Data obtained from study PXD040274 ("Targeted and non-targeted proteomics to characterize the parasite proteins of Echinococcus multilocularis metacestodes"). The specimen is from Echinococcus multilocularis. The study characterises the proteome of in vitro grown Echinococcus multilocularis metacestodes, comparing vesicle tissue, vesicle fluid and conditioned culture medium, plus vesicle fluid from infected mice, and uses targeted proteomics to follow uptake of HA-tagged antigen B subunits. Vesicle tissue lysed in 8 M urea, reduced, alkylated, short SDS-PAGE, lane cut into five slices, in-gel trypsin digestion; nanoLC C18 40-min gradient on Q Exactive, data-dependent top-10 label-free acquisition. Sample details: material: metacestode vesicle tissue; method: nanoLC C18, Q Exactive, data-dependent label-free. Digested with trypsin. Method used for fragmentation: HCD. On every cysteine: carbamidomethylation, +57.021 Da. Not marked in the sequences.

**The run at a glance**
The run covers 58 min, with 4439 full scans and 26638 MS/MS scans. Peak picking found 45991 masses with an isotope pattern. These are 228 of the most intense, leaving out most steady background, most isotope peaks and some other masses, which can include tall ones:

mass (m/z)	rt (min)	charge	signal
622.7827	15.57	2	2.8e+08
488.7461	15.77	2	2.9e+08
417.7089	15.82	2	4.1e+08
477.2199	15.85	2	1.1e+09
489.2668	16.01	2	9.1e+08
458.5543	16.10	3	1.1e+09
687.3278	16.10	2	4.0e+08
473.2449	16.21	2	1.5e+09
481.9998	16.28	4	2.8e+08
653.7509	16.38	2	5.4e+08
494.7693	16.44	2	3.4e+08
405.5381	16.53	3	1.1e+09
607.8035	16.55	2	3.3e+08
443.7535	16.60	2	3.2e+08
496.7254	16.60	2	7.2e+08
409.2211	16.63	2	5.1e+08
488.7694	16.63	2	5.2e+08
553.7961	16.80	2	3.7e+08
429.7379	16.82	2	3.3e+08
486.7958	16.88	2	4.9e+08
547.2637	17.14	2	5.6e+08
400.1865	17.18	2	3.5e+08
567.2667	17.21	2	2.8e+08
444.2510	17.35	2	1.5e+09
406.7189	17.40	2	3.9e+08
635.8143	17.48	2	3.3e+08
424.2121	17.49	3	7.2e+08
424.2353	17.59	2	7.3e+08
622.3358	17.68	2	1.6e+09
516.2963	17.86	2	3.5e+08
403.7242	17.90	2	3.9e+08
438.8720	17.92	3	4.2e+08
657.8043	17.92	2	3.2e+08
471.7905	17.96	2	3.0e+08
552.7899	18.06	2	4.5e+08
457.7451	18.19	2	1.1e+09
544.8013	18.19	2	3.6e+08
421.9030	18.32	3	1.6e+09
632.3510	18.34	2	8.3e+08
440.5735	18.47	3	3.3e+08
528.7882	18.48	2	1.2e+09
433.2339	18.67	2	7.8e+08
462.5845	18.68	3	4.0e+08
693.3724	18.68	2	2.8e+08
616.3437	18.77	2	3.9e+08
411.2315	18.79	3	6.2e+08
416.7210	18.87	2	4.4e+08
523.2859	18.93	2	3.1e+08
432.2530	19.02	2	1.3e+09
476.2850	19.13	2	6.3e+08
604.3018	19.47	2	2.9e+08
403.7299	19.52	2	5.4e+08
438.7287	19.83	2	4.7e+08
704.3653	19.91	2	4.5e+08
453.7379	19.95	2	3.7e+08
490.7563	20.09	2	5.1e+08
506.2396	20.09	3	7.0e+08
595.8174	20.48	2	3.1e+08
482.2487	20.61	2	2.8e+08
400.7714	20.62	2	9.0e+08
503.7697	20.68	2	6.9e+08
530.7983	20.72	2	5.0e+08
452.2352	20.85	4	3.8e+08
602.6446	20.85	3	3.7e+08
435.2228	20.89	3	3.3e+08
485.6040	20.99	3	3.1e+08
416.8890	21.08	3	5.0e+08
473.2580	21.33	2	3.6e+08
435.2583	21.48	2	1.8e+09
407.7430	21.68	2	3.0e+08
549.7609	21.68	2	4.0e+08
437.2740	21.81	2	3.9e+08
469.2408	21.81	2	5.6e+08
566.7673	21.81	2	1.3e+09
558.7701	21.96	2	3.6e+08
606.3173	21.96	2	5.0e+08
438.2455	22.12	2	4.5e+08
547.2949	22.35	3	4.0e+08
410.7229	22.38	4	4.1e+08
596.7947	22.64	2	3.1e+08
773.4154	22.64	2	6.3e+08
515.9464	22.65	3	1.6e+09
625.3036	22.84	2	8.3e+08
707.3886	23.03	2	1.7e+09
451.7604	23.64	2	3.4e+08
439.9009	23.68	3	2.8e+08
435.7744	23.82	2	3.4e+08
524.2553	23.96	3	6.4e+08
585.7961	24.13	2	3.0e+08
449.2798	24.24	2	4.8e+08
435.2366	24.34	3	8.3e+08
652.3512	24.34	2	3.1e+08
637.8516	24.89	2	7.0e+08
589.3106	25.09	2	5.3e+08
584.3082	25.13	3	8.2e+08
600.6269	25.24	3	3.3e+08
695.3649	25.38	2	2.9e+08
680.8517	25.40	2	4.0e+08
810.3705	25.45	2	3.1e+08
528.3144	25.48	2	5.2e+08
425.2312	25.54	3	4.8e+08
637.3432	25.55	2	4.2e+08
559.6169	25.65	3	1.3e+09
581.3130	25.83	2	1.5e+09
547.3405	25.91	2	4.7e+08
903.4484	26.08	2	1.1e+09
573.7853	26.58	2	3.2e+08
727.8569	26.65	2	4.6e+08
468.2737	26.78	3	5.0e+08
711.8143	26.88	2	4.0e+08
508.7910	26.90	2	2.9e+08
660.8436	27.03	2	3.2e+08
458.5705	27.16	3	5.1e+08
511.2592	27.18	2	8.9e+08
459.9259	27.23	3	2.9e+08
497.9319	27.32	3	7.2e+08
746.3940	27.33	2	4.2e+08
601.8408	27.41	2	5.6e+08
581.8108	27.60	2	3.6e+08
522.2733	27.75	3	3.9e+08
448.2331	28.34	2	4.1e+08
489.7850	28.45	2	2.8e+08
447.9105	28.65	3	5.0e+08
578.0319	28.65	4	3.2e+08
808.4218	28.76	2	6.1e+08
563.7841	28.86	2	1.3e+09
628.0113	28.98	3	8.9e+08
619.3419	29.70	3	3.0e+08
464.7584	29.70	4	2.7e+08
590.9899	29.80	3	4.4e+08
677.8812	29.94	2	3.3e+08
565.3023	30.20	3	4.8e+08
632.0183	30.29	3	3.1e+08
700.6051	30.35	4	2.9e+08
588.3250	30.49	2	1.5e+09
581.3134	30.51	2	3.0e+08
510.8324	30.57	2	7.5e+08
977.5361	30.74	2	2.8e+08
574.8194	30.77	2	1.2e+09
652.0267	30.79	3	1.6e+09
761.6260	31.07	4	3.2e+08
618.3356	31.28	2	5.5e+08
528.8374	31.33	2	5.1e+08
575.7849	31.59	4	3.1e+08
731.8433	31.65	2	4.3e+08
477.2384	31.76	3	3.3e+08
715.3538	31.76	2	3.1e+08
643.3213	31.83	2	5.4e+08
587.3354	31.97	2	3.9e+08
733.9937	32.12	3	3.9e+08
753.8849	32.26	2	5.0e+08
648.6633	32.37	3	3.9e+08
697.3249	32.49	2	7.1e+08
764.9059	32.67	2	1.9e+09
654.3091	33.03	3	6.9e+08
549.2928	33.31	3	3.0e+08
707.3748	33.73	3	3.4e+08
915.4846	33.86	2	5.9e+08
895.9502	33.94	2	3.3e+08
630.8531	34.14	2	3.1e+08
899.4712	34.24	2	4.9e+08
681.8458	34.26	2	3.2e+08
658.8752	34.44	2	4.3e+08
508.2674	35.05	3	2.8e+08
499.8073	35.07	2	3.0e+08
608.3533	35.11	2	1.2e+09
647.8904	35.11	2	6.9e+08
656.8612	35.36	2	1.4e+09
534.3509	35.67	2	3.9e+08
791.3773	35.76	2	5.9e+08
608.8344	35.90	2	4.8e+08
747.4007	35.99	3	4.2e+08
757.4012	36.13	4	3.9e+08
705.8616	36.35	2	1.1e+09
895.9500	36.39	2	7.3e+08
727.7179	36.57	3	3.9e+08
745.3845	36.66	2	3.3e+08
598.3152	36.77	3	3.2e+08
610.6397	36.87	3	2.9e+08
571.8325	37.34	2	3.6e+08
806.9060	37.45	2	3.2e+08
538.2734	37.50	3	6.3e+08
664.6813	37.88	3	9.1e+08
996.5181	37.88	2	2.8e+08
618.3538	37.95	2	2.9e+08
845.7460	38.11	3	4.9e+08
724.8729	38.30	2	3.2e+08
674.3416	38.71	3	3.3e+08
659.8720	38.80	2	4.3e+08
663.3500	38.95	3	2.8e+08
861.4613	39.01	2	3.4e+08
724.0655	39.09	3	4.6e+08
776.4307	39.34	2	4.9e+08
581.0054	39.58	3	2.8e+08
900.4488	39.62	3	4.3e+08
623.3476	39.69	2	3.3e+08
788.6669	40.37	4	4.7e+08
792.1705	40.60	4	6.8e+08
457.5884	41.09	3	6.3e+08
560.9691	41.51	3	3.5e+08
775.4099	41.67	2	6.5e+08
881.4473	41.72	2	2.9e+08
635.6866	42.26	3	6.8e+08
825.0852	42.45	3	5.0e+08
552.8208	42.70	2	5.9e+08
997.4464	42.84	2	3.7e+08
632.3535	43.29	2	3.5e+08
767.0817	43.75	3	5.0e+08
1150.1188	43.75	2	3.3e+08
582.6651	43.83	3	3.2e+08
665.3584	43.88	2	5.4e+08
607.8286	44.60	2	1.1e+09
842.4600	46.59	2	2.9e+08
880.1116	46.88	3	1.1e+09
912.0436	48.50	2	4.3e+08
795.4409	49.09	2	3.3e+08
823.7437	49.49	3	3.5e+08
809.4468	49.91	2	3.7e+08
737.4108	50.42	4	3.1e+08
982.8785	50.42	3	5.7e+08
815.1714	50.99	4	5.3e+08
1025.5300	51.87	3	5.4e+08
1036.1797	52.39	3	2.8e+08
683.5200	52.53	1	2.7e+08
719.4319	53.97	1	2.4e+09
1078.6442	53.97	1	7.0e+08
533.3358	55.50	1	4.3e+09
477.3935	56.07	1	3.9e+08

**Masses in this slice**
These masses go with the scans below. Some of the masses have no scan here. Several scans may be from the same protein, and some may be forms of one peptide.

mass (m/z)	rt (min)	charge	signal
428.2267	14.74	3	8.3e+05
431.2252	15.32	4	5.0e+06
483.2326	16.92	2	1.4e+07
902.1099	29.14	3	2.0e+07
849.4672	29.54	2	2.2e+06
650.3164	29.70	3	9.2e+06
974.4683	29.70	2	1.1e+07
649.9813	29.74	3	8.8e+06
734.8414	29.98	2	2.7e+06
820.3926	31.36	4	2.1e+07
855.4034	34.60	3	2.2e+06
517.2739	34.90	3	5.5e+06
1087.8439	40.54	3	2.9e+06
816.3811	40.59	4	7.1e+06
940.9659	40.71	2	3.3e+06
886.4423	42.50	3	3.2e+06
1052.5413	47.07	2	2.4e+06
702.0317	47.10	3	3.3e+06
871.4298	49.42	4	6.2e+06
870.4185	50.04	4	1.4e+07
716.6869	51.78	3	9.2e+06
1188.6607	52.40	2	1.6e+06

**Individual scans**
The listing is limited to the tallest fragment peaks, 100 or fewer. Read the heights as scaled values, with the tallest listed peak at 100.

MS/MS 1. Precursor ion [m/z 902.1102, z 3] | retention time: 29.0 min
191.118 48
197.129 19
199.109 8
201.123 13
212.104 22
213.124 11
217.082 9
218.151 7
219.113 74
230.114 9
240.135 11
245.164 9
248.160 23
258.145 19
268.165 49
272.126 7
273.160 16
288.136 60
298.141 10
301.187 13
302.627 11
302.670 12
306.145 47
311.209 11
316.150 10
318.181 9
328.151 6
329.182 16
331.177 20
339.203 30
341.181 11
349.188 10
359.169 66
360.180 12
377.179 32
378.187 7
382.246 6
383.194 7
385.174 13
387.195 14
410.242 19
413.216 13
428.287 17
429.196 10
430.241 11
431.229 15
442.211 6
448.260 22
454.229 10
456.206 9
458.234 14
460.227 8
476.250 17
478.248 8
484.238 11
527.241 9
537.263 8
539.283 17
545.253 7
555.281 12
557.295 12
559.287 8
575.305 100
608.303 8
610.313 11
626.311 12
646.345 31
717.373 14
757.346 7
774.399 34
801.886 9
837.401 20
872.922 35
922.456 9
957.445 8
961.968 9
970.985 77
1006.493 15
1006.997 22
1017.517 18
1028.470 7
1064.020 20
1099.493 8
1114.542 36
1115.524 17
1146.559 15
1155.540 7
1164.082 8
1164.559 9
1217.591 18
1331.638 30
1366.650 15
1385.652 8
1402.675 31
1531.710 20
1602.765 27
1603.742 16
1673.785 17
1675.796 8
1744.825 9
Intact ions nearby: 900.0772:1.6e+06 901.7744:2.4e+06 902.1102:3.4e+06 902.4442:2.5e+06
Fragment matches: 248.160 y2, 478.248 y4, 575.305 y5, 646.345 y6, 717.373 y7, 774.399 y8, 1017.517 y10, 1146.559 y11, 1217.591 y12, 1331.638 y13, 1402.675 y14, 1531.710 y15, 1602.765 y16, 801.886 y16(2+), 1673.785 y17, 837.401 y17(2+), 1744.825 y18, 872.922 y18(2+), 922.456 y19(2+), 970.985 y20(2+), 1006.493 y21(2+), 1064.020 y22(2+), 1114.542 y23(2+), 219.113 b2, 306.145 b3, 377.179 b4, 476.250 b5, 1164.082 b25(2+), 360.180 y3-NH3, 557.295 y5-H2O, 1385.652 y14-NH3, 757.346 y15-H2O(2+), 961.968 y20-H2O(2+), 288.136 b3-H2O, 359.169 b4-H2O, 458.234 b5-H2O, 559.287 b6-H2O, 1155.540 b25-NH3(2+), 191.118 a2, 349.188 a4, 197.129 int(PV), 199.109 int(PT), 201.123 int(VT), 212.104 int(ASA-H2O), 217.082 int(TD), 230.114 int(ASA), 240.135 int(AAP), 258.145 int(SAV), 268.165 int(APV), 272.126 int(AAE), 298.141 int(VTD-H2O), 316.150 int(VTD), 328.151 int(PTE), 329.182 int(ASAV), 339.203 int(APVA), 341.181 int(AAPT), 383.194 int(DAPV), 385.174 int(TDAP), 410.242 int(PVAAA), 429.196 int(PTET), 539.283 int(PVAAAE), 1006.997 y21(2+)+i
Peptide call: FASAVTDAPVAAAEANAEDKGAAPTETK as its M+1 isotope, very high

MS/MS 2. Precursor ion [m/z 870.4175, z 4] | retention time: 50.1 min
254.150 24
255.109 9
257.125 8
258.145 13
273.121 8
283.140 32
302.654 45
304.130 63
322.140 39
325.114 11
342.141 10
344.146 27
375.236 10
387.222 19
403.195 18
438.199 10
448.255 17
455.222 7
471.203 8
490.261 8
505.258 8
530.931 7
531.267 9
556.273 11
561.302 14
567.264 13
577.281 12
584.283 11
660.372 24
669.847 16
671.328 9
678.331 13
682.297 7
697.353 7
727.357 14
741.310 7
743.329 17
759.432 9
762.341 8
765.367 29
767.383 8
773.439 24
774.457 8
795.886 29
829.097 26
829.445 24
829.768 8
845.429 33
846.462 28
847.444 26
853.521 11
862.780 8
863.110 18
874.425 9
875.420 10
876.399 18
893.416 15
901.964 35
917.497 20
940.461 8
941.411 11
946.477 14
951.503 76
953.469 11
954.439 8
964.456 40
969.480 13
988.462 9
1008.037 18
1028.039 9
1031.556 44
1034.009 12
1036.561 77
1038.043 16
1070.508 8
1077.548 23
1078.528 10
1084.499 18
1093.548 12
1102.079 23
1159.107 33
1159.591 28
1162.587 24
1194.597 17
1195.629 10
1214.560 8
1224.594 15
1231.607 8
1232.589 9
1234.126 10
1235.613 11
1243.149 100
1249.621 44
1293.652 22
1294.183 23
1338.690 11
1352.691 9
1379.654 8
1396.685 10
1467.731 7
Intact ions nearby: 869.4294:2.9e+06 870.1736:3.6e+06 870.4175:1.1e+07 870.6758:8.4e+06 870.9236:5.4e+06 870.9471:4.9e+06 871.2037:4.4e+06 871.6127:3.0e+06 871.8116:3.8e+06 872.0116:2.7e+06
Fragment matches: 577.281 y5, 678.331 y6, 765.367 y7, 893.416 y8, 964.456 y9, 1077.548 y10, 1224.594 y11, 1352.691 y12, 1467.731 y13, 847.444 y15(2+), 969.480 y17(2+), 1034.009 y18(2+), 988.462 y25(3+), 767.383 b7, 953.469 b8, 1084.499 b9, 258.145 y2-H2O, 875.420 y8-H2O, 876.399 y8-NH3, 254.150 b3-H2O, 762.341 b13-H2O(2+), 941.411 b16-NH3(2+)
Peptide call: LSAPFHNWMQQ[Deamidated]AEEDLLDKFIAQSTSDVEK, very low; LSAPFHNWMQ[Deamidated]QAEEDLLDKFIAQSTSDVEK, very low; LSAPFHNWMQQAEEDLLDKFIAQSTSDVEK as its M+1 isotope, very low
A deamidated peptide is hard to tell from a heavier isotope of the unmodified one.

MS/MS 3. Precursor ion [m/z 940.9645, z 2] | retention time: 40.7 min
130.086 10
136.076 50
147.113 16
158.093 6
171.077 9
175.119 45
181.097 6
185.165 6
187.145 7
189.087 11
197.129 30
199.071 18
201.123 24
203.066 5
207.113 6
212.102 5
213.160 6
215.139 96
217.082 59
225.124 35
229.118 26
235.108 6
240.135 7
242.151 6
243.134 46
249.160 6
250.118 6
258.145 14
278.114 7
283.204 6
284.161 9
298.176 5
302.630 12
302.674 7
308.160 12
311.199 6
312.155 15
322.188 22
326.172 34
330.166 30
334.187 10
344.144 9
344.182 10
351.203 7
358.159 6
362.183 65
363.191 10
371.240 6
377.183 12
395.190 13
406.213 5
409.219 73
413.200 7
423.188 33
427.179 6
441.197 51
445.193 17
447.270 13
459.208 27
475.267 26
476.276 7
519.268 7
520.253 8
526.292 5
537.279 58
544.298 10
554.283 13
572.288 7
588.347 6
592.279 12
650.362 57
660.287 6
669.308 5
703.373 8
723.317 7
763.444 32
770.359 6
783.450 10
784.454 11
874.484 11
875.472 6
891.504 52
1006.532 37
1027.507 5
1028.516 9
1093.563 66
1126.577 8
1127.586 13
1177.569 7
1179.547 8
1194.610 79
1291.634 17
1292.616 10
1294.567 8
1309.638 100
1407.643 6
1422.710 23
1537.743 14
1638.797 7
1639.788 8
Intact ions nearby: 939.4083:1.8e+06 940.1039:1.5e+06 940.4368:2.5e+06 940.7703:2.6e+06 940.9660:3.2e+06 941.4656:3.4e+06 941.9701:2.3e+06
Fragment matches: 175.119 y1, 322.188 y2, 409.219 y3, 537.279 y4, 650.362 y5, 763.444 y6, 891.504 y7, 1006.532 y8, 1093.563 y9, 1194.610 y10, 1309.638 y11, 1422.710 y12, 1537.743 y13, 1638.797 y14, 243.134 b2, 344.182 b3, 459.208 b4, 572.288 b5, 158.093 y1-NH3, 519.268 y4-H2O, 520.253 y4-NH3, 874.484 y7-NH3, 1291.634 y11-H2O, 1292.616 y11-NH3, 225.124 b2-H2O, 326.172 b3-H2O, 441.197 b4-H2O, 554.283 b5-H2O, 669.308 b6-H2O, 770.359 b7-H2O, 215.139 a2, 544.298 a5, 171.077 int(TS-H2O), 189.087 int(TS), 199.071 int(TD-H2O), 201.123 int(DL-CO), 203.066 int(SD), 207.113 int(SF-CO), 217.082 int(TD), 229.118 int(DL), 235.108 int(SF), 242.151 int(QL), 312.155 int(LTD-H2O), 330.166 int(LTD), 344.144 int(DLD), 445.193 int(TDLD), 1639.788 y14+i
Peptide call: ELTDLDTSDQLLQSFR, very high

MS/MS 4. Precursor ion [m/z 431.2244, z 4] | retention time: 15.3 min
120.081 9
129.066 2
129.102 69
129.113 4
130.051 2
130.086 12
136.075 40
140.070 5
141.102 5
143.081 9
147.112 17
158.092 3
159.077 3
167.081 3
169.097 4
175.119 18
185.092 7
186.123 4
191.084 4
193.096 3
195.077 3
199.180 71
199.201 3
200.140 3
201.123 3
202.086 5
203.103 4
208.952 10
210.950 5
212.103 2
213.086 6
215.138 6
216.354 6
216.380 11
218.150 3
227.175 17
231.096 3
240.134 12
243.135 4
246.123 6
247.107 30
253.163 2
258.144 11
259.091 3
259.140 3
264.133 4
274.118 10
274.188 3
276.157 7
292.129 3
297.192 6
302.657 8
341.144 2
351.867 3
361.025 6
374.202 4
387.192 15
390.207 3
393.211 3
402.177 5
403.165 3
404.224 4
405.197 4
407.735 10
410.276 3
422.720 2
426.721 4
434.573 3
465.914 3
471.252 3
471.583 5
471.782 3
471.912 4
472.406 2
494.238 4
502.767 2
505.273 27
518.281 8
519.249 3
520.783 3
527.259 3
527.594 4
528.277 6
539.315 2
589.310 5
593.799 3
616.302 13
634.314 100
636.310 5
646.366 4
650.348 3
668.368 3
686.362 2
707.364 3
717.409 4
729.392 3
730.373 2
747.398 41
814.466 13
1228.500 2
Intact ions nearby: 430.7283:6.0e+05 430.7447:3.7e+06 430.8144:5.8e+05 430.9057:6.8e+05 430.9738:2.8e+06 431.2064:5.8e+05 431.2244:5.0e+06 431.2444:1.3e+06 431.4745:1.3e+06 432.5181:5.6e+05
Fragment matches: 147.112 y1, 276.157 y2, 405.197 y3, 203.103 y3(2+), 518.281 y4, 646.366 y5, 717.409 y6, 814.466 y7, 407.735 y7(2+), 471.782 y8(2+), 434.573 y11(3+), 292.129 b2, 129.102 y1-H2O, 130.086 y1-NH3, 258.144 y2-H2O, 387.192 y3-H2O, 274.118 b2-H2O, 402.177 b3-H2O, 403.165 b3-NH3, 264.133 a2, 426.721 precursor-NH3(4+), 297.192 int(KPA), 410.276 int(PAKI), 539.315 int(PAKIE), 136.075 Imm-Y
Peptide call: QYQTEEKPAKIEEK as its M+1 isotope, very high

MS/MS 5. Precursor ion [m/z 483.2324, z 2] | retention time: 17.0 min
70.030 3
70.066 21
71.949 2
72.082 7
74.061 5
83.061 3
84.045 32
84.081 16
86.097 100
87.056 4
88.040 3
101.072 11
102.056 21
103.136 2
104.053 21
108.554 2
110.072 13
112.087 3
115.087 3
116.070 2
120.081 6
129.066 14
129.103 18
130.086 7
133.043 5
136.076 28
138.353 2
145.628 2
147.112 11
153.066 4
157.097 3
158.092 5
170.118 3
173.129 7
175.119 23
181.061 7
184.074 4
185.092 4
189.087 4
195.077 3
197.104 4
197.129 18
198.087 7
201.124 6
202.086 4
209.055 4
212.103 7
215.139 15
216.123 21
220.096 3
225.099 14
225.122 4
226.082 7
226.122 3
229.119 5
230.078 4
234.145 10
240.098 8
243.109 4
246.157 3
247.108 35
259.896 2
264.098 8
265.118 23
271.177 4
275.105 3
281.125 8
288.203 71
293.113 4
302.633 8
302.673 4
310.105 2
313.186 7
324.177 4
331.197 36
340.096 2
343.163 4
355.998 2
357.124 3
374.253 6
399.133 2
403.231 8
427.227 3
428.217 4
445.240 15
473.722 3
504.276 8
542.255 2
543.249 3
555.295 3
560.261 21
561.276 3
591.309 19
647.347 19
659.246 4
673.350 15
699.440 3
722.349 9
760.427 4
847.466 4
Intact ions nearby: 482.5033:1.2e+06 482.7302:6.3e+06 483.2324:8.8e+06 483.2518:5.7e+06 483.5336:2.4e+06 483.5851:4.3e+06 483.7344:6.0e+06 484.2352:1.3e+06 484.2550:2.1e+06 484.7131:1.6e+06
Fragment matches: 147.112 y1, 234.145 y2, 331.197 y3, 445.240 y4, 560.261 y5, 673.350 y6, 293.113 b2, 129.103 y1-H2O, 130.086 y1-NH3, 313.186 y3-H2O, 427.227 y4-H2O, 428.217 y4-NH3, 542.255 y5-H2O, 275.105 b2-H2O, 102.056 a1, 265.118 a2, 343.163 int(LDN), 70.066 Imm-P, 84.045 Imm-E-H2O, 84.081 Imm-K-NH3, 86.097 Imm-L/I, 87.056 Imm-N, 88.040 Imm-D, 136.076 Imm-Y
Peptide call: EYLDNPSK, very high
Further peaks fit a co-eluting peptide: EIEQTSISADKAR [z=3] - 175.119 y1, 246.157 y2, 374.253 y3, 647.347 y6, 760.427 y7, 847.466 y8

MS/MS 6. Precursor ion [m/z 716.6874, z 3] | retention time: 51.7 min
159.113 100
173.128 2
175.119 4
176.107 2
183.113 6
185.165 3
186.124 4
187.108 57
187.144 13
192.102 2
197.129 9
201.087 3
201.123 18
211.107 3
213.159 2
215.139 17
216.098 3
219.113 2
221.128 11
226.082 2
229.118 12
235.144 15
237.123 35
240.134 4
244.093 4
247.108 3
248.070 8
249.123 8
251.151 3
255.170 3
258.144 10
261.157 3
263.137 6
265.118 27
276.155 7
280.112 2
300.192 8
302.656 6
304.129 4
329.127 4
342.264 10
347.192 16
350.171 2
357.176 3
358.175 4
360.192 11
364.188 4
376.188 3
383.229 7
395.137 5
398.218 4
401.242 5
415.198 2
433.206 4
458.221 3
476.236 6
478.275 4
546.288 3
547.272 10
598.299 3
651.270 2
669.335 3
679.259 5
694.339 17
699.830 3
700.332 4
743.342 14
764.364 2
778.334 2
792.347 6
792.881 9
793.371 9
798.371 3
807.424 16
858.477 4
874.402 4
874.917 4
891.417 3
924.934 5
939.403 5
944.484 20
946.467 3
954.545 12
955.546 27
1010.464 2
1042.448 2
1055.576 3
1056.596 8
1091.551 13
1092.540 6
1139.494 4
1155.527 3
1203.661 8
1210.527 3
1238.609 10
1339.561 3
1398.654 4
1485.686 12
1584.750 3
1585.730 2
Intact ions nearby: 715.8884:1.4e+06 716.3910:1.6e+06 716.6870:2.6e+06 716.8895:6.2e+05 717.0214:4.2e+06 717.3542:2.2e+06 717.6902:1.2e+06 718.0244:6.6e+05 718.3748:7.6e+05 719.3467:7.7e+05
Fragment matches: 276.155 y2, 347.192 y3, 476.236 y4, 547.272 y5, 694.339 y6, 807.424 y7, 944.484 y8, 1091.551 y9, 1238.609 y10, 1398.654 y11, 699.830 y11(2+), 1485.686 y12, 743.342 y12(2+), 1584.750 y13, 792.881 y13(2+), 874.402 y14(2+), 924.934 y15(2+), 187.108 b2, 300.192 b3, 401.242 b4, 258.144 y2-H2O, 458.221 y4-H2O, 383.229 b4-H2O, 159.113 a2, 185.165 int(VI-CO), 187.144 int(IT-CO), 197.129 int(IT-H2O), 201.087 int(AE), 213.159 int(VI), 215.139 int(IT), 219.113 int(FA), 235.144 int(YV-CO), 237.123 int(TY-CO), 247.108 int(TY-H2O), 248.070 int(SC), 251.151 int(HL), 261.157 int(LF), 263.137 int(YV), 265.118 int(TY), 350.171 int(YVS), 364.188 int(TYV), 395.137 int(SCF), 398.218 int(FHL), 700.332 y11(2+)+i
Peptide call: SVITYVSCFFHLFAEAEK, very high

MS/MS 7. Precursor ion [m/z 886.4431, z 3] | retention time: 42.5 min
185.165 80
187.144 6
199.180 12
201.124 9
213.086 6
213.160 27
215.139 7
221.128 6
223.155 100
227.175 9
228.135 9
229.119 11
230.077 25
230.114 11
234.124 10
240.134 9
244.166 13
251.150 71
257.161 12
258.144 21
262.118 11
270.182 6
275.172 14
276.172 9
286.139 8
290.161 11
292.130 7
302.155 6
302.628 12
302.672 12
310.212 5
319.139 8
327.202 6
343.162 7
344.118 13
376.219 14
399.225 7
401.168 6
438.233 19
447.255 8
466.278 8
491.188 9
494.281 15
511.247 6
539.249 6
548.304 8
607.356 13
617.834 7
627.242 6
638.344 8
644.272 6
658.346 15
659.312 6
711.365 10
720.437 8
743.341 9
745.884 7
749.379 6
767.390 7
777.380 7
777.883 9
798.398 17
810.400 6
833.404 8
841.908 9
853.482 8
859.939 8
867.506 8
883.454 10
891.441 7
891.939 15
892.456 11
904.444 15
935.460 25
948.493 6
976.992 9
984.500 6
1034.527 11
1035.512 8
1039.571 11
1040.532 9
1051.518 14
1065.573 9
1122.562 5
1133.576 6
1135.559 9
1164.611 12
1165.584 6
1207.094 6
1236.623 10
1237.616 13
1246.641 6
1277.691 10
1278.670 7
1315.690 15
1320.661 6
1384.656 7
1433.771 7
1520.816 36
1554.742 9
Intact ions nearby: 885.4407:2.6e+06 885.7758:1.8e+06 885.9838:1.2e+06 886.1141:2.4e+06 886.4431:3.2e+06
Fragment matches: none
Peptide call: none found

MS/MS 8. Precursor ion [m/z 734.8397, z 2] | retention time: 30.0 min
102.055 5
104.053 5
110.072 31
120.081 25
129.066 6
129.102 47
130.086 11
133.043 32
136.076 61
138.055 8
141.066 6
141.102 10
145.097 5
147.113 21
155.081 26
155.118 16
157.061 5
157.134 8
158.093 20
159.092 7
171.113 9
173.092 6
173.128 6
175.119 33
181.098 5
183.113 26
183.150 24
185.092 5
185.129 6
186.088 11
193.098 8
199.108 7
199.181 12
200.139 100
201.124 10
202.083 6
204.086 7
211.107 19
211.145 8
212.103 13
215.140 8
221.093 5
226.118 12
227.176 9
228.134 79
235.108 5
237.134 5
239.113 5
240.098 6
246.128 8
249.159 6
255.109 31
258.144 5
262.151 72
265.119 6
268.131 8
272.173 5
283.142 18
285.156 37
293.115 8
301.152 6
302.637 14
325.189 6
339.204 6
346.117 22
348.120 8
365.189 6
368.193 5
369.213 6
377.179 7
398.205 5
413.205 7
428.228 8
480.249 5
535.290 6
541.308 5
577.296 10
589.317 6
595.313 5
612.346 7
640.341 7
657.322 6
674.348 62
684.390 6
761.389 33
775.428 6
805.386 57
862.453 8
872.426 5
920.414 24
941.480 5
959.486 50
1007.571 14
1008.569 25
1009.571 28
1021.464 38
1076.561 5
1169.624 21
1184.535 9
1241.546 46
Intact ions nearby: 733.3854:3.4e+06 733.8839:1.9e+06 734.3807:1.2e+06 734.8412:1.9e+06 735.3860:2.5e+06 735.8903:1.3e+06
Fragment matches: 175.119 y1, 262.151 y2, 377.179 y3, 577.296 y5, 674.348 y6, 805.386 y7, 920.414 y8, 1021.464 y9, 1184.535 y10, 1241.546 y11, 228.134 b2, 285.156 b3, 158.093 y1-NH3, 657.322 y6-NH3, 211.107 b2-NH3, 268.131 b3-NH3, 200.139 a2, 171.113 int(LG), 173.128 int(SI-CO), 183.113 int(SI-H2O), 185.092 int(PS), 193.098 int(GY-CO), 201.124 int(SI), 221.093 int(GY), 265.119 int(YT), 348.120 int(TDM), 413.205 int(PSID), 104.053 Imm-M, 136.076 Imm-Y
Peptide call: NLGYTDMPSIDSR, very high
Further peaks fit a co-eluting peptide: NACLPNLAALGHSK [z=2] - 147.113 y1, 186.088 b2, 346.117 b3, 428.228 y4, 541.308 y5, 612.346 y6, 1007.571 y10

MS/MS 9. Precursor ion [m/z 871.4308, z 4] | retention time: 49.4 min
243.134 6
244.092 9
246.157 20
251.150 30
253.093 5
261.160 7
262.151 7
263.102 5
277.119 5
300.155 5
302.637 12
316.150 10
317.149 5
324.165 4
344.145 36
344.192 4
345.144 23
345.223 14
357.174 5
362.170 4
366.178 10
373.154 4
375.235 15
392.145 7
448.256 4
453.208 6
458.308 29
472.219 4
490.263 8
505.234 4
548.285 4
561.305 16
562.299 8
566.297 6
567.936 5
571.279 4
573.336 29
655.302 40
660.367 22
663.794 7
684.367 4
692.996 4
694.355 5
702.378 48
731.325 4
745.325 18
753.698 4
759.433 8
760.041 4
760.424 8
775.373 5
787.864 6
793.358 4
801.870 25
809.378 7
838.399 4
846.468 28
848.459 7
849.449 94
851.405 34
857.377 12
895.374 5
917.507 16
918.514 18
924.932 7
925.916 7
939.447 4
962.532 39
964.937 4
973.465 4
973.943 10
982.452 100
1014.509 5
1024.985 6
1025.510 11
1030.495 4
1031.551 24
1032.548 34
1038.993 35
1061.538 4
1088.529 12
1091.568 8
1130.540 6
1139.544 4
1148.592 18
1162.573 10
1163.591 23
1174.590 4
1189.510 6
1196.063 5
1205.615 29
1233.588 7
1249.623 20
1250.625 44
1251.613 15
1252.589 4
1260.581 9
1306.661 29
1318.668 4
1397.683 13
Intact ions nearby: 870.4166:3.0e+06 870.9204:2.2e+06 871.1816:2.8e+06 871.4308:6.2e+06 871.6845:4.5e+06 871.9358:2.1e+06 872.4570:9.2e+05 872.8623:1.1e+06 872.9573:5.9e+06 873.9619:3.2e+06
Fragment matches: none
Peptide call: unidentified
Some peaks fit a peptide that may have been co-isolated: DDLFSMNASVVADLSR [z=2] - 262.151 y2, 344.145 b3, 375.235 y3, 490.263 y4, 660.367 y6, 759.433 y7, 846.468 y8, 917.507 y9, 1031.551 y10, 1249.623 y12

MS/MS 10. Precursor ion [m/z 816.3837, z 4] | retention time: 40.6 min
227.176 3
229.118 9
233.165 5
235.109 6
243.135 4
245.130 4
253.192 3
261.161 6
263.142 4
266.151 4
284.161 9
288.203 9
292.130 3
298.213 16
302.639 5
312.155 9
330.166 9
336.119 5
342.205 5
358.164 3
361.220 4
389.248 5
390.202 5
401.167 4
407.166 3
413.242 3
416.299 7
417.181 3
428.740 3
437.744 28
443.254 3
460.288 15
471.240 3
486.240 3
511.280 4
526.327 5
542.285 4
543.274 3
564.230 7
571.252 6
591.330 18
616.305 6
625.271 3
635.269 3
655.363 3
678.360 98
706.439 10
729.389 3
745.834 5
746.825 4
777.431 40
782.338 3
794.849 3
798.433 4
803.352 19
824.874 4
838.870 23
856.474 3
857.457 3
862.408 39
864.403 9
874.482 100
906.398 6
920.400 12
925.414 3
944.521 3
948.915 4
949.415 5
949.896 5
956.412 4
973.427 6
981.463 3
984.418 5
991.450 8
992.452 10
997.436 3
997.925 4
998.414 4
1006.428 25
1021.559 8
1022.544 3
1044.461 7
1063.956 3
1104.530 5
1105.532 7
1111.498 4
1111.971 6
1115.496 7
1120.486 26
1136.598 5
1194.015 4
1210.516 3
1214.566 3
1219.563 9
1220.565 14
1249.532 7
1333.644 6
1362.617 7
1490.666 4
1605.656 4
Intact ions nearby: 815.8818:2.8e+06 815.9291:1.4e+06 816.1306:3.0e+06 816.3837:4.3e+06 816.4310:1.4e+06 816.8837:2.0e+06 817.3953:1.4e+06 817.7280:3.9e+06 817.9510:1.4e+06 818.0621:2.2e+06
Fragment matches: 288.203 y2, 389.248 y3, 460.288 y4, 591.330 y5, 678.360 y6, 777.431 y7, 874.482 y8, 437.744 y8(2+), 1021.559 y9, 511.280 y9(2+), 330.166 b3, 443.254 b4, 984.418 b8, 1249.532 b10, 625.271 b10(2+), 417.181 b10(3+), 1362.617 b11, 1490.666 b12, 745.834 b12(2+), 803.352 b13(2+), 838.870 b14(2+), 920.400 b15(2+), 948.915 b16(2+), 1006.428 b17(2+), 1120.486 b19(2+), 1194.015 b20(2+), 856.474 y8-H2O, 857.457 y8-NH3, 428.740 y8-H2O(2+), 312.155 b3-H2O, 794.849 b13-NH3(2+), 997.925 b17-NH3(2+), 1111.971 b19-NH3(2+), 956.412 a8, 229.118 int(DL), 235.109 int(AY), 243.135 int(EL), 245.130 int(FP), 266.151 int(PVS-H2O), 284.161 int(PVS), 292.130 int(AYG), 336.119 int(YGD), 358.164 int(LED), 401.167 int(GDLD), 486.240 int(PVSMA), 949.415 b16(2+)+i
Peptide call: LSELEDCHQHLQDAYGDLDFPVSMATLR as its M+2 isotope, very high

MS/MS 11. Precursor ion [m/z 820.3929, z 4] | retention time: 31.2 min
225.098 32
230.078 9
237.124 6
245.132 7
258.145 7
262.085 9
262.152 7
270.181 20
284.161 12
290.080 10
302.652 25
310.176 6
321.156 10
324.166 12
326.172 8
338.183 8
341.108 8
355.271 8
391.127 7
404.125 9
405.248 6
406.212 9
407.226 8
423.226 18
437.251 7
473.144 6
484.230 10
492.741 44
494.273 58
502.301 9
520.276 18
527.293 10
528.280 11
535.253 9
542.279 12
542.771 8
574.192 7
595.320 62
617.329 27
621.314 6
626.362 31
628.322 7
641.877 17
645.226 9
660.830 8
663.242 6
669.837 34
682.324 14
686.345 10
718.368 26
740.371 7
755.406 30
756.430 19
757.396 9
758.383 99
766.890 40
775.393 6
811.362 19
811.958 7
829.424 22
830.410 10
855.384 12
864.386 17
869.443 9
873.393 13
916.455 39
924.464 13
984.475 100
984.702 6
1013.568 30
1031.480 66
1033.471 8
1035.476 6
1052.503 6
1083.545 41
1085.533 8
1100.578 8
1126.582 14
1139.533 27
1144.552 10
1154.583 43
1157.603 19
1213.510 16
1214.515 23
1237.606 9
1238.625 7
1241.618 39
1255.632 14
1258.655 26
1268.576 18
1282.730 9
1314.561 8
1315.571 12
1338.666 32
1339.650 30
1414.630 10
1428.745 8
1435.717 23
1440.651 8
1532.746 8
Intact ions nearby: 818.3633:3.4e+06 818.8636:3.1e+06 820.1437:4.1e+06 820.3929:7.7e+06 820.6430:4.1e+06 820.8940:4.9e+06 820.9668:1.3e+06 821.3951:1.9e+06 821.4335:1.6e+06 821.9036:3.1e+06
Fragment matches: none
Peptide call: unknown

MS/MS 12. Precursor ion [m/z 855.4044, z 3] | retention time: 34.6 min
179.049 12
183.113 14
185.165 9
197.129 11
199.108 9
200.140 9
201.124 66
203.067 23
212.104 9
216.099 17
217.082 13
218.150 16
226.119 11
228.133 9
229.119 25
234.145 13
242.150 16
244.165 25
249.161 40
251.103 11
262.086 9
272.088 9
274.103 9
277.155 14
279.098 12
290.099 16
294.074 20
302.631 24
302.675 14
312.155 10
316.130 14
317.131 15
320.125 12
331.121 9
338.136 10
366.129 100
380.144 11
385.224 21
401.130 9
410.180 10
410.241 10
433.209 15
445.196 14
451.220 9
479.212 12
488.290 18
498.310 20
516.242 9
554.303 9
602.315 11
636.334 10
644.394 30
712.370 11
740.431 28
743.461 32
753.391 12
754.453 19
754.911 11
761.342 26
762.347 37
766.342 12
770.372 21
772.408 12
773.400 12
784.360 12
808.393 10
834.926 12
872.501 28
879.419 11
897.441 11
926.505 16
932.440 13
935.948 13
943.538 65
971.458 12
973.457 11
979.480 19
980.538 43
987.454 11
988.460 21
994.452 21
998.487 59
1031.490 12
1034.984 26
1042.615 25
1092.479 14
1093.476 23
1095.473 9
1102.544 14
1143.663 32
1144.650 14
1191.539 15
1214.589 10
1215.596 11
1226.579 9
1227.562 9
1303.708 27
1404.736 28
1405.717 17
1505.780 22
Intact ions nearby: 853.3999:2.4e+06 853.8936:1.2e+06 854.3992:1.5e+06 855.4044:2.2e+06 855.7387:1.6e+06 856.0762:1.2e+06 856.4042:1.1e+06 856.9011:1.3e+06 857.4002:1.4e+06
Fragment matches: 488.290 y4, 644.394 y5, 743.461 y6, 872.501 y7, 943.538 y8, 1042.615 y9, 1143.663 y10, 1404.736 y12, 1505.780 y13, 753.391 y13(2+), 834.926 y14(2+), 935.948 y16(2+), 979.480 y17(2+), 203.067 b2, 366.129 b3, 479.212 b4, 926.505 y8-NH3, 1034.984 y18-NH3(2+), 338.136 a3, 451.220 a4, 272.088 int(SSD-H2O), 290.099 int(SSD), 380.144 int(DYT)
Peptide call: SDYLQSSDYTTCTVAEVRPMLK, very high

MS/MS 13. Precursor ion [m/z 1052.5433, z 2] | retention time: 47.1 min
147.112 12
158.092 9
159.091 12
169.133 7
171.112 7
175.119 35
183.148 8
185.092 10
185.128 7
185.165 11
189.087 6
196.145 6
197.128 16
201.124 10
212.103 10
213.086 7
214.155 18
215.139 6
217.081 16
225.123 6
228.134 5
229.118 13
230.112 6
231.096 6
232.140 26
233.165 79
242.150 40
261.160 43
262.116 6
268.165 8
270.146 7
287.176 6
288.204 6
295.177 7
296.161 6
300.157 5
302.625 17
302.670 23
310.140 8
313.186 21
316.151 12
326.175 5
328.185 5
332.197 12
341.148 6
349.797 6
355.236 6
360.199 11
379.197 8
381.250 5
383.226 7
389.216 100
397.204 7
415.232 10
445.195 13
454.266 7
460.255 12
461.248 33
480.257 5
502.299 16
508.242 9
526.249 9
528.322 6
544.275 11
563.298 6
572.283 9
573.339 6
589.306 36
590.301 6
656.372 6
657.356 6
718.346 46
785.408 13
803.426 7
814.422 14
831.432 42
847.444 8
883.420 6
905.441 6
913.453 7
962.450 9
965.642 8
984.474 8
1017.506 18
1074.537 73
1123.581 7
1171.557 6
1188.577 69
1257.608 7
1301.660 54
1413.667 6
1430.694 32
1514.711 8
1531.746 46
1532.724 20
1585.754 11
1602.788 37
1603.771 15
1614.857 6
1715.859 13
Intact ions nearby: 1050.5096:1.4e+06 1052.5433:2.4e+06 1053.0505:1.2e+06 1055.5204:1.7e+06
Fragment matches: 175.119 y1, 232.140 y2, 360.199 y3, 461.248 y4, 589.306 y5, 718.346 y6, 831.432 y7, 1017.506 y8, 1074.537 y9, 1188.577 y10, 1301.660 y11, 1430.694 y12, 1531.746 y13, 1602.788 y14, 1715.859 y15, 261.160 b2, 389.216 b3, 502.299 b4, 573.339 b5, 803.426 b7, 158.092 y1-NH3, 572.283 y5-NH3, 1171.557 y10-NH3, 1413.667 y12-NH3, 1514.711 y13-NH3, 1585.754 y14-NH3, 913.453 y16-H2O(2+), 656.372 b6-H2O, 657.356 b6-NH3, 785.408 b7-H2O, 233.165 a2, 185.128 int(LA), 212.103 int(QT-H2O), 213.086 int(TE-H2O), 214.155 int(IQ-CO), 228.134 int(LN), 230.112 int(QT), 231.096 int(TE), 242.150 int(IQ), 313.186 int(QLA), 355.236 int(IQL), 159.091 Imm-W
Peptide call: FIQLATELNGWLEQTQGR, very high

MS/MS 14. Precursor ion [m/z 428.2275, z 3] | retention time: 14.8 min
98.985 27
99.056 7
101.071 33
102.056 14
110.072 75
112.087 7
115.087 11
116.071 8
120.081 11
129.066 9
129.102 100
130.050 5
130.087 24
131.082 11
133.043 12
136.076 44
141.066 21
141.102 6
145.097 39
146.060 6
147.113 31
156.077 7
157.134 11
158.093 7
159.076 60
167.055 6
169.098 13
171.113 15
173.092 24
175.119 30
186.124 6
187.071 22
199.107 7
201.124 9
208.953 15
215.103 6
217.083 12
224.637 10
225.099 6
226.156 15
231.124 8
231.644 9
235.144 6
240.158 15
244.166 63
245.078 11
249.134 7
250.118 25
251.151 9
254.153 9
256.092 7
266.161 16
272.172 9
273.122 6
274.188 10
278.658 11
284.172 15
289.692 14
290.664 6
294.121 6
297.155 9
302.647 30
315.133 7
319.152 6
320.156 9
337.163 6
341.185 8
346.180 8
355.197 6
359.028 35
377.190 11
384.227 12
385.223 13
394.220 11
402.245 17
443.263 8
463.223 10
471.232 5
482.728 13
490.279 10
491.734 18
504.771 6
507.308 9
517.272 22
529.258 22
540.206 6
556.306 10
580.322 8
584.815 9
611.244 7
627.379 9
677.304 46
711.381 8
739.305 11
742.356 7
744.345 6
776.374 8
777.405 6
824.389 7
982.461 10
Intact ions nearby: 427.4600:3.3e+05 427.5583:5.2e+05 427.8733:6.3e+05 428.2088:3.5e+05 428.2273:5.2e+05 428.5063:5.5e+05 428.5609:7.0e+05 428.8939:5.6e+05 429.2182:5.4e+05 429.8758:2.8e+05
Fragment matches: 175.119 y1, 274.188 y2, 402.245 y3, 517.272 y4, 677.304 y5, 776.374 y6, 297.155 y7(3+), 266.161 b2, 394.220 b3, 507.308 b4, 254.153 b4(2+), 158.093 y1-NH3, 385.223 y3-NH3, 249.134 b2-NH3, 377.190 b3-NH3, 490.279 b4-NH3, 101.071 Imm-Q, 110.072 Imm-H, 112.087 Imm-R-NH3, 133.043 Imm-C(cam)
Peptide call: KHQLVCDQVR, very high

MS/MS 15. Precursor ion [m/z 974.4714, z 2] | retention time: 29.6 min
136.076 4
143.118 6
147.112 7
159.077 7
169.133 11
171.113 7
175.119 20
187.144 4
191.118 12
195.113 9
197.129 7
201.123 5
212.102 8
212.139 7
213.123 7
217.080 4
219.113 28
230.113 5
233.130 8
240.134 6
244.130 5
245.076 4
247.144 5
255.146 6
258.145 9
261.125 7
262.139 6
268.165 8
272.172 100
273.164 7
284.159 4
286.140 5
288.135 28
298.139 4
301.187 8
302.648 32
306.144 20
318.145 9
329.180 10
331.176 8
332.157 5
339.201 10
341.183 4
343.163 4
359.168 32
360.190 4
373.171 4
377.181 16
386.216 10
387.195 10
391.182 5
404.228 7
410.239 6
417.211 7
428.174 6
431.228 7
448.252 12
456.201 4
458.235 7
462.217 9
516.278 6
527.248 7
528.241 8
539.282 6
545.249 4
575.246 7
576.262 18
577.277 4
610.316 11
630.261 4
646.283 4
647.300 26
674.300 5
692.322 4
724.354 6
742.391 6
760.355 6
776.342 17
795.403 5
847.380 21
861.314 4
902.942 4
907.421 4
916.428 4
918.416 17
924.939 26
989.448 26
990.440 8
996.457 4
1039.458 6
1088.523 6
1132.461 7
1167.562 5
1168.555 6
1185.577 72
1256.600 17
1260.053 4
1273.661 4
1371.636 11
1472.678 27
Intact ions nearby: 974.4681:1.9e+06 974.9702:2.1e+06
Fragment matches: 147.112 y1, 262.139 y2, 391.182 y3, 462.217 y4, 576.262 y5, 647.300 y6, 776.342 y7, 847.380 y8, 918.416 y9, 989.448 y10, 1088.523 y11, 1185.577 y12, 1256.600 y13, 1371.636 y14, 1472.678 y15, 219.113 b2, 306.144 b3, 377.181 b4, 692.322 b7, 244.130 y2-H2O, 373.171 y3-H2O, 1167.562 y12-H2O, 1168.555 y12-NH3, 288.135 b3-H2O, 359.168 b4-H2O, 458.235 b5-H2O, 191.118 a2, 143.118 int(AV-CO), 159.077 int(AS), 169.133 int(PV-CO), 171.113 int(AV), 197.129 int(PV), 201.123 int(VT), 212.102 int(ASA-H2O), 217.080 int(TD), 230.113 int(ASA), 240.134 int(SAV-H2O), 245.076 int(ED), 258.145 int(SAV), 268.165 int(APV), 329.180 int(ASAV), 339.201 int(APVA), 343.163 int(AAAE), 410.239 int(PVAAA), 539.282 int(PVAAAE)
Peptide call: FASAVTDAPVAAAEANAEDK, very high

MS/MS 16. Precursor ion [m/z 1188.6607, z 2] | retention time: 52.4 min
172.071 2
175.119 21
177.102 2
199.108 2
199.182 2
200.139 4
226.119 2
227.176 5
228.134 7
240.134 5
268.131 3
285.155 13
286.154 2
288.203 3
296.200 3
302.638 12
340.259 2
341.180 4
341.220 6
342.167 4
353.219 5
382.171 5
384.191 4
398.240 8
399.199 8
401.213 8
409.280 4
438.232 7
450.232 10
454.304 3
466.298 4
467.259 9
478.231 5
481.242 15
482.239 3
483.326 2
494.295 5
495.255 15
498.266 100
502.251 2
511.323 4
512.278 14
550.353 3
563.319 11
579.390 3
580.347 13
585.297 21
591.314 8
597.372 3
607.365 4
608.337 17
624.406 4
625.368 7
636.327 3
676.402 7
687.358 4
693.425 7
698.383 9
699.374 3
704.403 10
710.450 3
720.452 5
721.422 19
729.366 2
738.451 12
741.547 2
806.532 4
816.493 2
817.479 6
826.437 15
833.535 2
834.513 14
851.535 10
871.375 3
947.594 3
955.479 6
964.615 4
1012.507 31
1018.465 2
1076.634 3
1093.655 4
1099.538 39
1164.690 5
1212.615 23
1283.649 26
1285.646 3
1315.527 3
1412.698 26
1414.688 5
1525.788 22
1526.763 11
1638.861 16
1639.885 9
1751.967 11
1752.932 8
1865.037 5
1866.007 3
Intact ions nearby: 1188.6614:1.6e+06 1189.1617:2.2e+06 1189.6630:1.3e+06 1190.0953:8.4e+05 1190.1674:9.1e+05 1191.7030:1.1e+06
Fragment matches: 175.119 y1, 401.213 y3, 498.266 y4, 585.297 y5, 698.383 y6, 826.437 y7, 955.479 y8, 1012.507 y9, 1099.538 y10, 1212.615 y11, 1283.649 y12, 1412.698 y13, 1525.788 y14, 1638.861 y15, 1751.967 y16, 1865.037 y17, 172.071 b2, 285.155 b3, 399.199 b4, 512.278 b5, 625.368 b6, 738.451 b7, 851.535 b8, 964.615 b9, 1093.655 b10, 1164.690 b11, 286.154 y2-H2O, 384.191 y3-NH3, 481.242 y4-NH3, 268.131 b3-NH3, 382.171 b4-NH3, 495.255 b5-NH3, 607.365 b6-H2O, 608.337 b6-NH3, 721.422 b7-NH3, 833.535 b8-H2O, 834.513 b8-NH3, 947.594 b9-NH3, 1076.634 b10-NH3, 597.372 a6, 710.450 a7, 199.182 int(LL-CO), 200.139 int(LN-CO), 227.176 int(LL), 228.134 int(LN), 340.259 int(LLL), 341.220 int(LNL), 398.240 int(GLNL), 454.304 int(LNLL)
Peptide call: NGLNLLLLLEAISGEQLSPPER, very high

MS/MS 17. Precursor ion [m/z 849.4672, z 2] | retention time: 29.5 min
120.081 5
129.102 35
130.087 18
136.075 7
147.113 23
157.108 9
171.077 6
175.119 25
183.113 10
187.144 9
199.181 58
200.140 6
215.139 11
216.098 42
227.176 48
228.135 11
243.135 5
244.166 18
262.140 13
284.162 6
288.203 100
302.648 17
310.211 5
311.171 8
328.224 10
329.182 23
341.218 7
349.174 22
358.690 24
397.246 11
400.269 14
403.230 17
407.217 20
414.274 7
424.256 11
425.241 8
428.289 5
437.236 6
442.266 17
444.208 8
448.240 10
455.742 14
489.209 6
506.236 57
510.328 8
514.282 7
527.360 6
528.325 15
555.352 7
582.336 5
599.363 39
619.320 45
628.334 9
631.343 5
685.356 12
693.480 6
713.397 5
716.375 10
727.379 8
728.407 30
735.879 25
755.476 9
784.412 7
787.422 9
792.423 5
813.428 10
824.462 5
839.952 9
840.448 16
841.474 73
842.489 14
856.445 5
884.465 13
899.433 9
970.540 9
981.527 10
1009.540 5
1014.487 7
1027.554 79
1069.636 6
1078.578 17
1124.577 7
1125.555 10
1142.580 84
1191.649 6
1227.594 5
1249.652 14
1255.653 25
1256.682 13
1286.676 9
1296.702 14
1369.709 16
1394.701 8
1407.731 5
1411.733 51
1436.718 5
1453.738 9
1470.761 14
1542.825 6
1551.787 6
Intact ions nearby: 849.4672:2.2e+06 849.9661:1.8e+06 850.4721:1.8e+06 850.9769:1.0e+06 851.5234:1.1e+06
Fragment matches: 147.113 y1, 244.166 y2, 400.269 y3, 528.325 y4, 599.363 y5, 728.407 y6, 970.540 y8, 1027.554 y9, 514.282 y9(2+), 1142.580 y10, 1255.653 y11, 628.334 y11(2+), 1369.709 y12, 685.356 y12(2+), 1470.761 y13, 735.879 y13(2+), 792.423 y14(2+), 227.176 b2, 328.224 b3, 442.266 b4, 555.352 b5, 856.445 b8, 727.379 b13(2+), 129.102 y1-H2O, 130.087 y1-NH3, 582.336 y5-NH3, 824.462 y7-NH3, 1009.540 y9-H2O, 1124.577 y10-H2O, 1125.555 y10-NH3, 619.320 y11-H2O(2+), 310.211 b3-H2O, 424.256 b4-H2O, 425.241 b4-NH3, 1436.718 b13-NH3, 199.181 a2, 414.274 a4, 839.952 precursor-H2O(2+), 840.448 precursor-NH3(2+), 187.144 int(LT-CO), 200.140 int(NL-CO), 215.139 int(LT), 216.098 int(TN), 228.135 int(NL), 243.135 int(EL), 311.171 int(LTN-H2O), 329.182 int(LTN), 444.208 int(TNLD)
Peptide call: LLTNLDGELEAQRPK as its M+1 isotope, very high

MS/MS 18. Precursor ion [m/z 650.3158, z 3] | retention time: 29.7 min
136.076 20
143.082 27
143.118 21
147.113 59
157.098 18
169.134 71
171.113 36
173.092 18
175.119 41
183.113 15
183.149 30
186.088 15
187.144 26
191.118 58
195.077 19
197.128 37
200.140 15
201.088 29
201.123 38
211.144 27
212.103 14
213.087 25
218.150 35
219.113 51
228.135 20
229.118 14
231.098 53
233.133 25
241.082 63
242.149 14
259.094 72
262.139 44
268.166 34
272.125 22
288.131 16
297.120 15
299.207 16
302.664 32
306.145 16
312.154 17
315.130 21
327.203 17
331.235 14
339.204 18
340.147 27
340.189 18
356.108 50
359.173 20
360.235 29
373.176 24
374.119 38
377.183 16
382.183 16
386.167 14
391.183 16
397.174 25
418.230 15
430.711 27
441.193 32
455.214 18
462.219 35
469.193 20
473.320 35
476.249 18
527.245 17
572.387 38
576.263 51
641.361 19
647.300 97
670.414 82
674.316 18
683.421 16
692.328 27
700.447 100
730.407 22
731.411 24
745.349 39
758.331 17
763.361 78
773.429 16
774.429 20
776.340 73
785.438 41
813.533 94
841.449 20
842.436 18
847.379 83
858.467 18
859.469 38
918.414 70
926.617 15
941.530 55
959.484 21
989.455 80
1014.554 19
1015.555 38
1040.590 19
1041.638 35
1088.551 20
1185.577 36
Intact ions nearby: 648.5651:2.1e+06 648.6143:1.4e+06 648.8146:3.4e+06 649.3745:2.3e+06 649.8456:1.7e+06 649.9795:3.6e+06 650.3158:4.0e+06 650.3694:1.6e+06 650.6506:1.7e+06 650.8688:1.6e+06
Fragment matches: 147.113 y1, 262.139 y2, 391.183 y3, 462.219 y4, 576.263 y5, 647.300 y6, 776.340 y7, 847.379 y8, 918.414 y9, 989.455 y10, 1185.577 y12, 219.113 b2, 306.145 b3, 377.183 b4, 476.249 b5, 692.328 b7, 763.361 b8, 959.484 b10, 373.176 y3-H2O, 758.331 y7-H2O, 288.131 b3-H2O, 359.173 b4-H2O, 674.316 b7-H2O, 745.349 b8-H2O, 191.118 a2, 242.149 int(VAA), 268.166 int(APV), 272.125 int(AAE), 297.120 int(EAN-H2O), 315.130 int(EAN), 339.204 int(APVA), 386.167 int(AEAN)
Peptide call: FASAVTDAPVAAAEANAEDK as its M+1 isotope, very high

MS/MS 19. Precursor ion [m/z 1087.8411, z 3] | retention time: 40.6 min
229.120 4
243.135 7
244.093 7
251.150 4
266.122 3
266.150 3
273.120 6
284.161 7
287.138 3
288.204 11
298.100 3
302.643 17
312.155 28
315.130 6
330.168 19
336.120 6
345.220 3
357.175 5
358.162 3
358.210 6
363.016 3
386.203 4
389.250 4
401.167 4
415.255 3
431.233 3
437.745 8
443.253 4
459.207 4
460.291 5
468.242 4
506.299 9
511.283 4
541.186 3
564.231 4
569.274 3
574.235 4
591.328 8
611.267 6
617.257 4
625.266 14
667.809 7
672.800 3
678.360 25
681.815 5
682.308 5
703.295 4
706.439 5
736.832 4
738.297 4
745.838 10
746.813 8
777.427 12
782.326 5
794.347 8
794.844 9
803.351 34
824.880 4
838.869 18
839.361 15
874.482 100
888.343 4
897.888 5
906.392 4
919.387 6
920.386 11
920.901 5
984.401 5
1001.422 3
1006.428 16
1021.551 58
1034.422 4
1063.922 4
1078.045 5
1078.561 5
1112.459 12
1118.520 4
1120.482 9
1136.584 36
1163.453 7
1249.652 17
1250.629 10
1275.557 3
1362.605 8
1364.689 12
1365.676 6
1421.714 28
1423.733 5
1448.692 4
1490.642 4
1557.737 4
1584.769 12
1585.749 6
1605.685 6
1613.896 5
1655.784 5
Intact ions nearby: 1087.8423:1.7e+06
Fragment matches: 288.204 y2, 389.250 y3, 460.291 y4, 591.328 y5, 678.360 y6, 777.427 y7, 874.482 y8, 437.745 y8(2+), 1021.551 y9, 511.283 y9(2+), 1136.584 y10, 1249.652 y11, 1364.689 y12, 1421.714 y13, 1584.769 y14, 1655.784 y15, 330.168 b3, 443.253 b4, 984.401 b8, 1112.459 b9, 625.266 b10(2+), 1362.605 b11, 681.815 b11(2+), 1490.642 b12, 745.838 b12(2+), 1605.685 b13, 803.351 b13(2+), 838.869 b14(2+), 920.386 b15(2+), 1006.428 b17(2+), 1120.482 b19(2+), 312.155 b3-H2O, 672.800 b11-H2O(2+), 736.832 b12-H2O(2+), 794.347 b13-H2O(2+), 794.844 b13-NH3(2+), 415.255 a4, 229.120 int(DL), 243.135 int(EL), 244.093 int(QD), 251.150 int(HL), 266.150 int(PVS-H2O), 284.161 int(PVS), 315.130 int(QDA), 336.120 int(YGD), 357.175 int(LQD), 358.162 int(LED), 401.167 int(GDLD), 459.207 int(SELE), 541.186 int(DCHQ)
Peptide call: LSELEDCHQHLQDAYGDLDFPVSMATLR as its M+1 isotope, very high

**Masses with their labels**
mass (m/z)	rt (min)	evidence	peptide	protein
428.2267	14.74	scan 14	KHQLVCDQVR	Alpha actinin sarcomeric (A0A068Y8Y2)
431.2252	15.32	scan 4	QYQTEEKPAKIEEK as its M+1 isotope	Alpha actinin sarcomeric (A0A068Y8Y2)
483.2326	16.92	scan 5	EYLDNPSK	60S acidic ribosomal protein P0 (A0A068Y9A4)
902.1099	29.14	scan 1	FASAVTDAPVAAAEANAEDKGAAPTETK as its M+1 isotope	60S acidic ribosomal protein P0 (A0A068Y9A4)
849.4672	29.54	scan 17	LLTNLDGELEAQRPK as its M+1 isotope	Alpha actinin sarcomeric (A0A068Y8Y2)
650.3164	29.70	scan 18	FASAVTDAPVAAAEANAEDK as its M+1 isotope	60S acidic ribosomal protein P0 (A0A068Y9A4)
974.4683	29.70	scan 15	FASAVTDAPVAAAEANAEDK	60S acidic ribosomal protein P0 (A0A068Y9A4)
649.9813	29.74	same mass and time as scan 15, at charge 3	FASAVTDAPVAAAEANAEDK	60S acidic ribosomal protein P0 (A0A068Y9A4)
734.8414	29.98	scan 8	NLGYTDMPSIDSR	Alpha actinin sarcomeric (A0A068Y8Y2)
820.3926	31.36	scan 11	unassigned	-
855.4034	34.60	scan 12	SDYLQSSDYTTCTVAEVRPMLK	Alpha actinin sarcomeric (A0A068Y8Y2)
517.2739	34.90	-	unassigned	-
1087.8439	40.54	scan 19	LSELEDCHQHLQDAYGDLDFPVSMATLR as its M+1 isotope	Alpha actinin sarcomeric (A0A068Y8Y2)
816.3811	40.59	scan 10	LSELEDCHQHLQDAYGDLDFPVSMATLR as its M+2 isotope	Alpha actinin sarcomeric (A0A068Y8Y2)
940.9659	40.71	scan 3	ELTDLDTSDQLLQSFR	Alpha actinin sarcomeric (A0A068Y8Y2)
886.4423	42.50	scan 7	unassigned	-
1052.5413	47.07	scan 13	FIQLATELNGWLEQTQGR	Alpha actinin sarcomeric (A0A068Y8Y2)
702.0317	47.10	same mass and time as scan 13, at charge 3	FIQLATELNGWLEQTQGR	Alpha actinin sarcomeric (A0A068Y8Y2)
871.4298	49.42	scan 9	unassigned	-
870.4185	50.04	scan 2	LSAPFHNWMQQ[Deamidated]AEEDLLDKFIAQSTSDVEK (uncertain)	Alpha actinin sarcomeric (A0A068Y8Y2)
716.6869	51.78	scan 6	SVITYVSCFFHLFAEAEK	Alpha actinin sarcomeric (A0A068Y8Y2)
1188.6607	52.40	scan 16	NGLNLLLLLEAISGEQLSPPER	Alpha actinin sarcomeric (A0A068Y8Y2)

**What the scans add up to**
- Scans 1, 5, 15 and 18: 3 peptides of 60S acidic ribosomal protein P0 (A0A068Y9A4). These scans cover residues 267-302 of its 323 residues.
- Scans 2, 3, 4, 6, 8, 10, 12, 13, 14, 16, 17 and 19: 11 peptides of Alpha actinin sarcomeric (EmuJ_000856100, A0A068Y8Y2). These scans cover residues 74-95, 250-267, 331-344, 427-448, 476-488, 530-559, 635-644, 647-664, 681-723 and 837-852 of its 958 residues.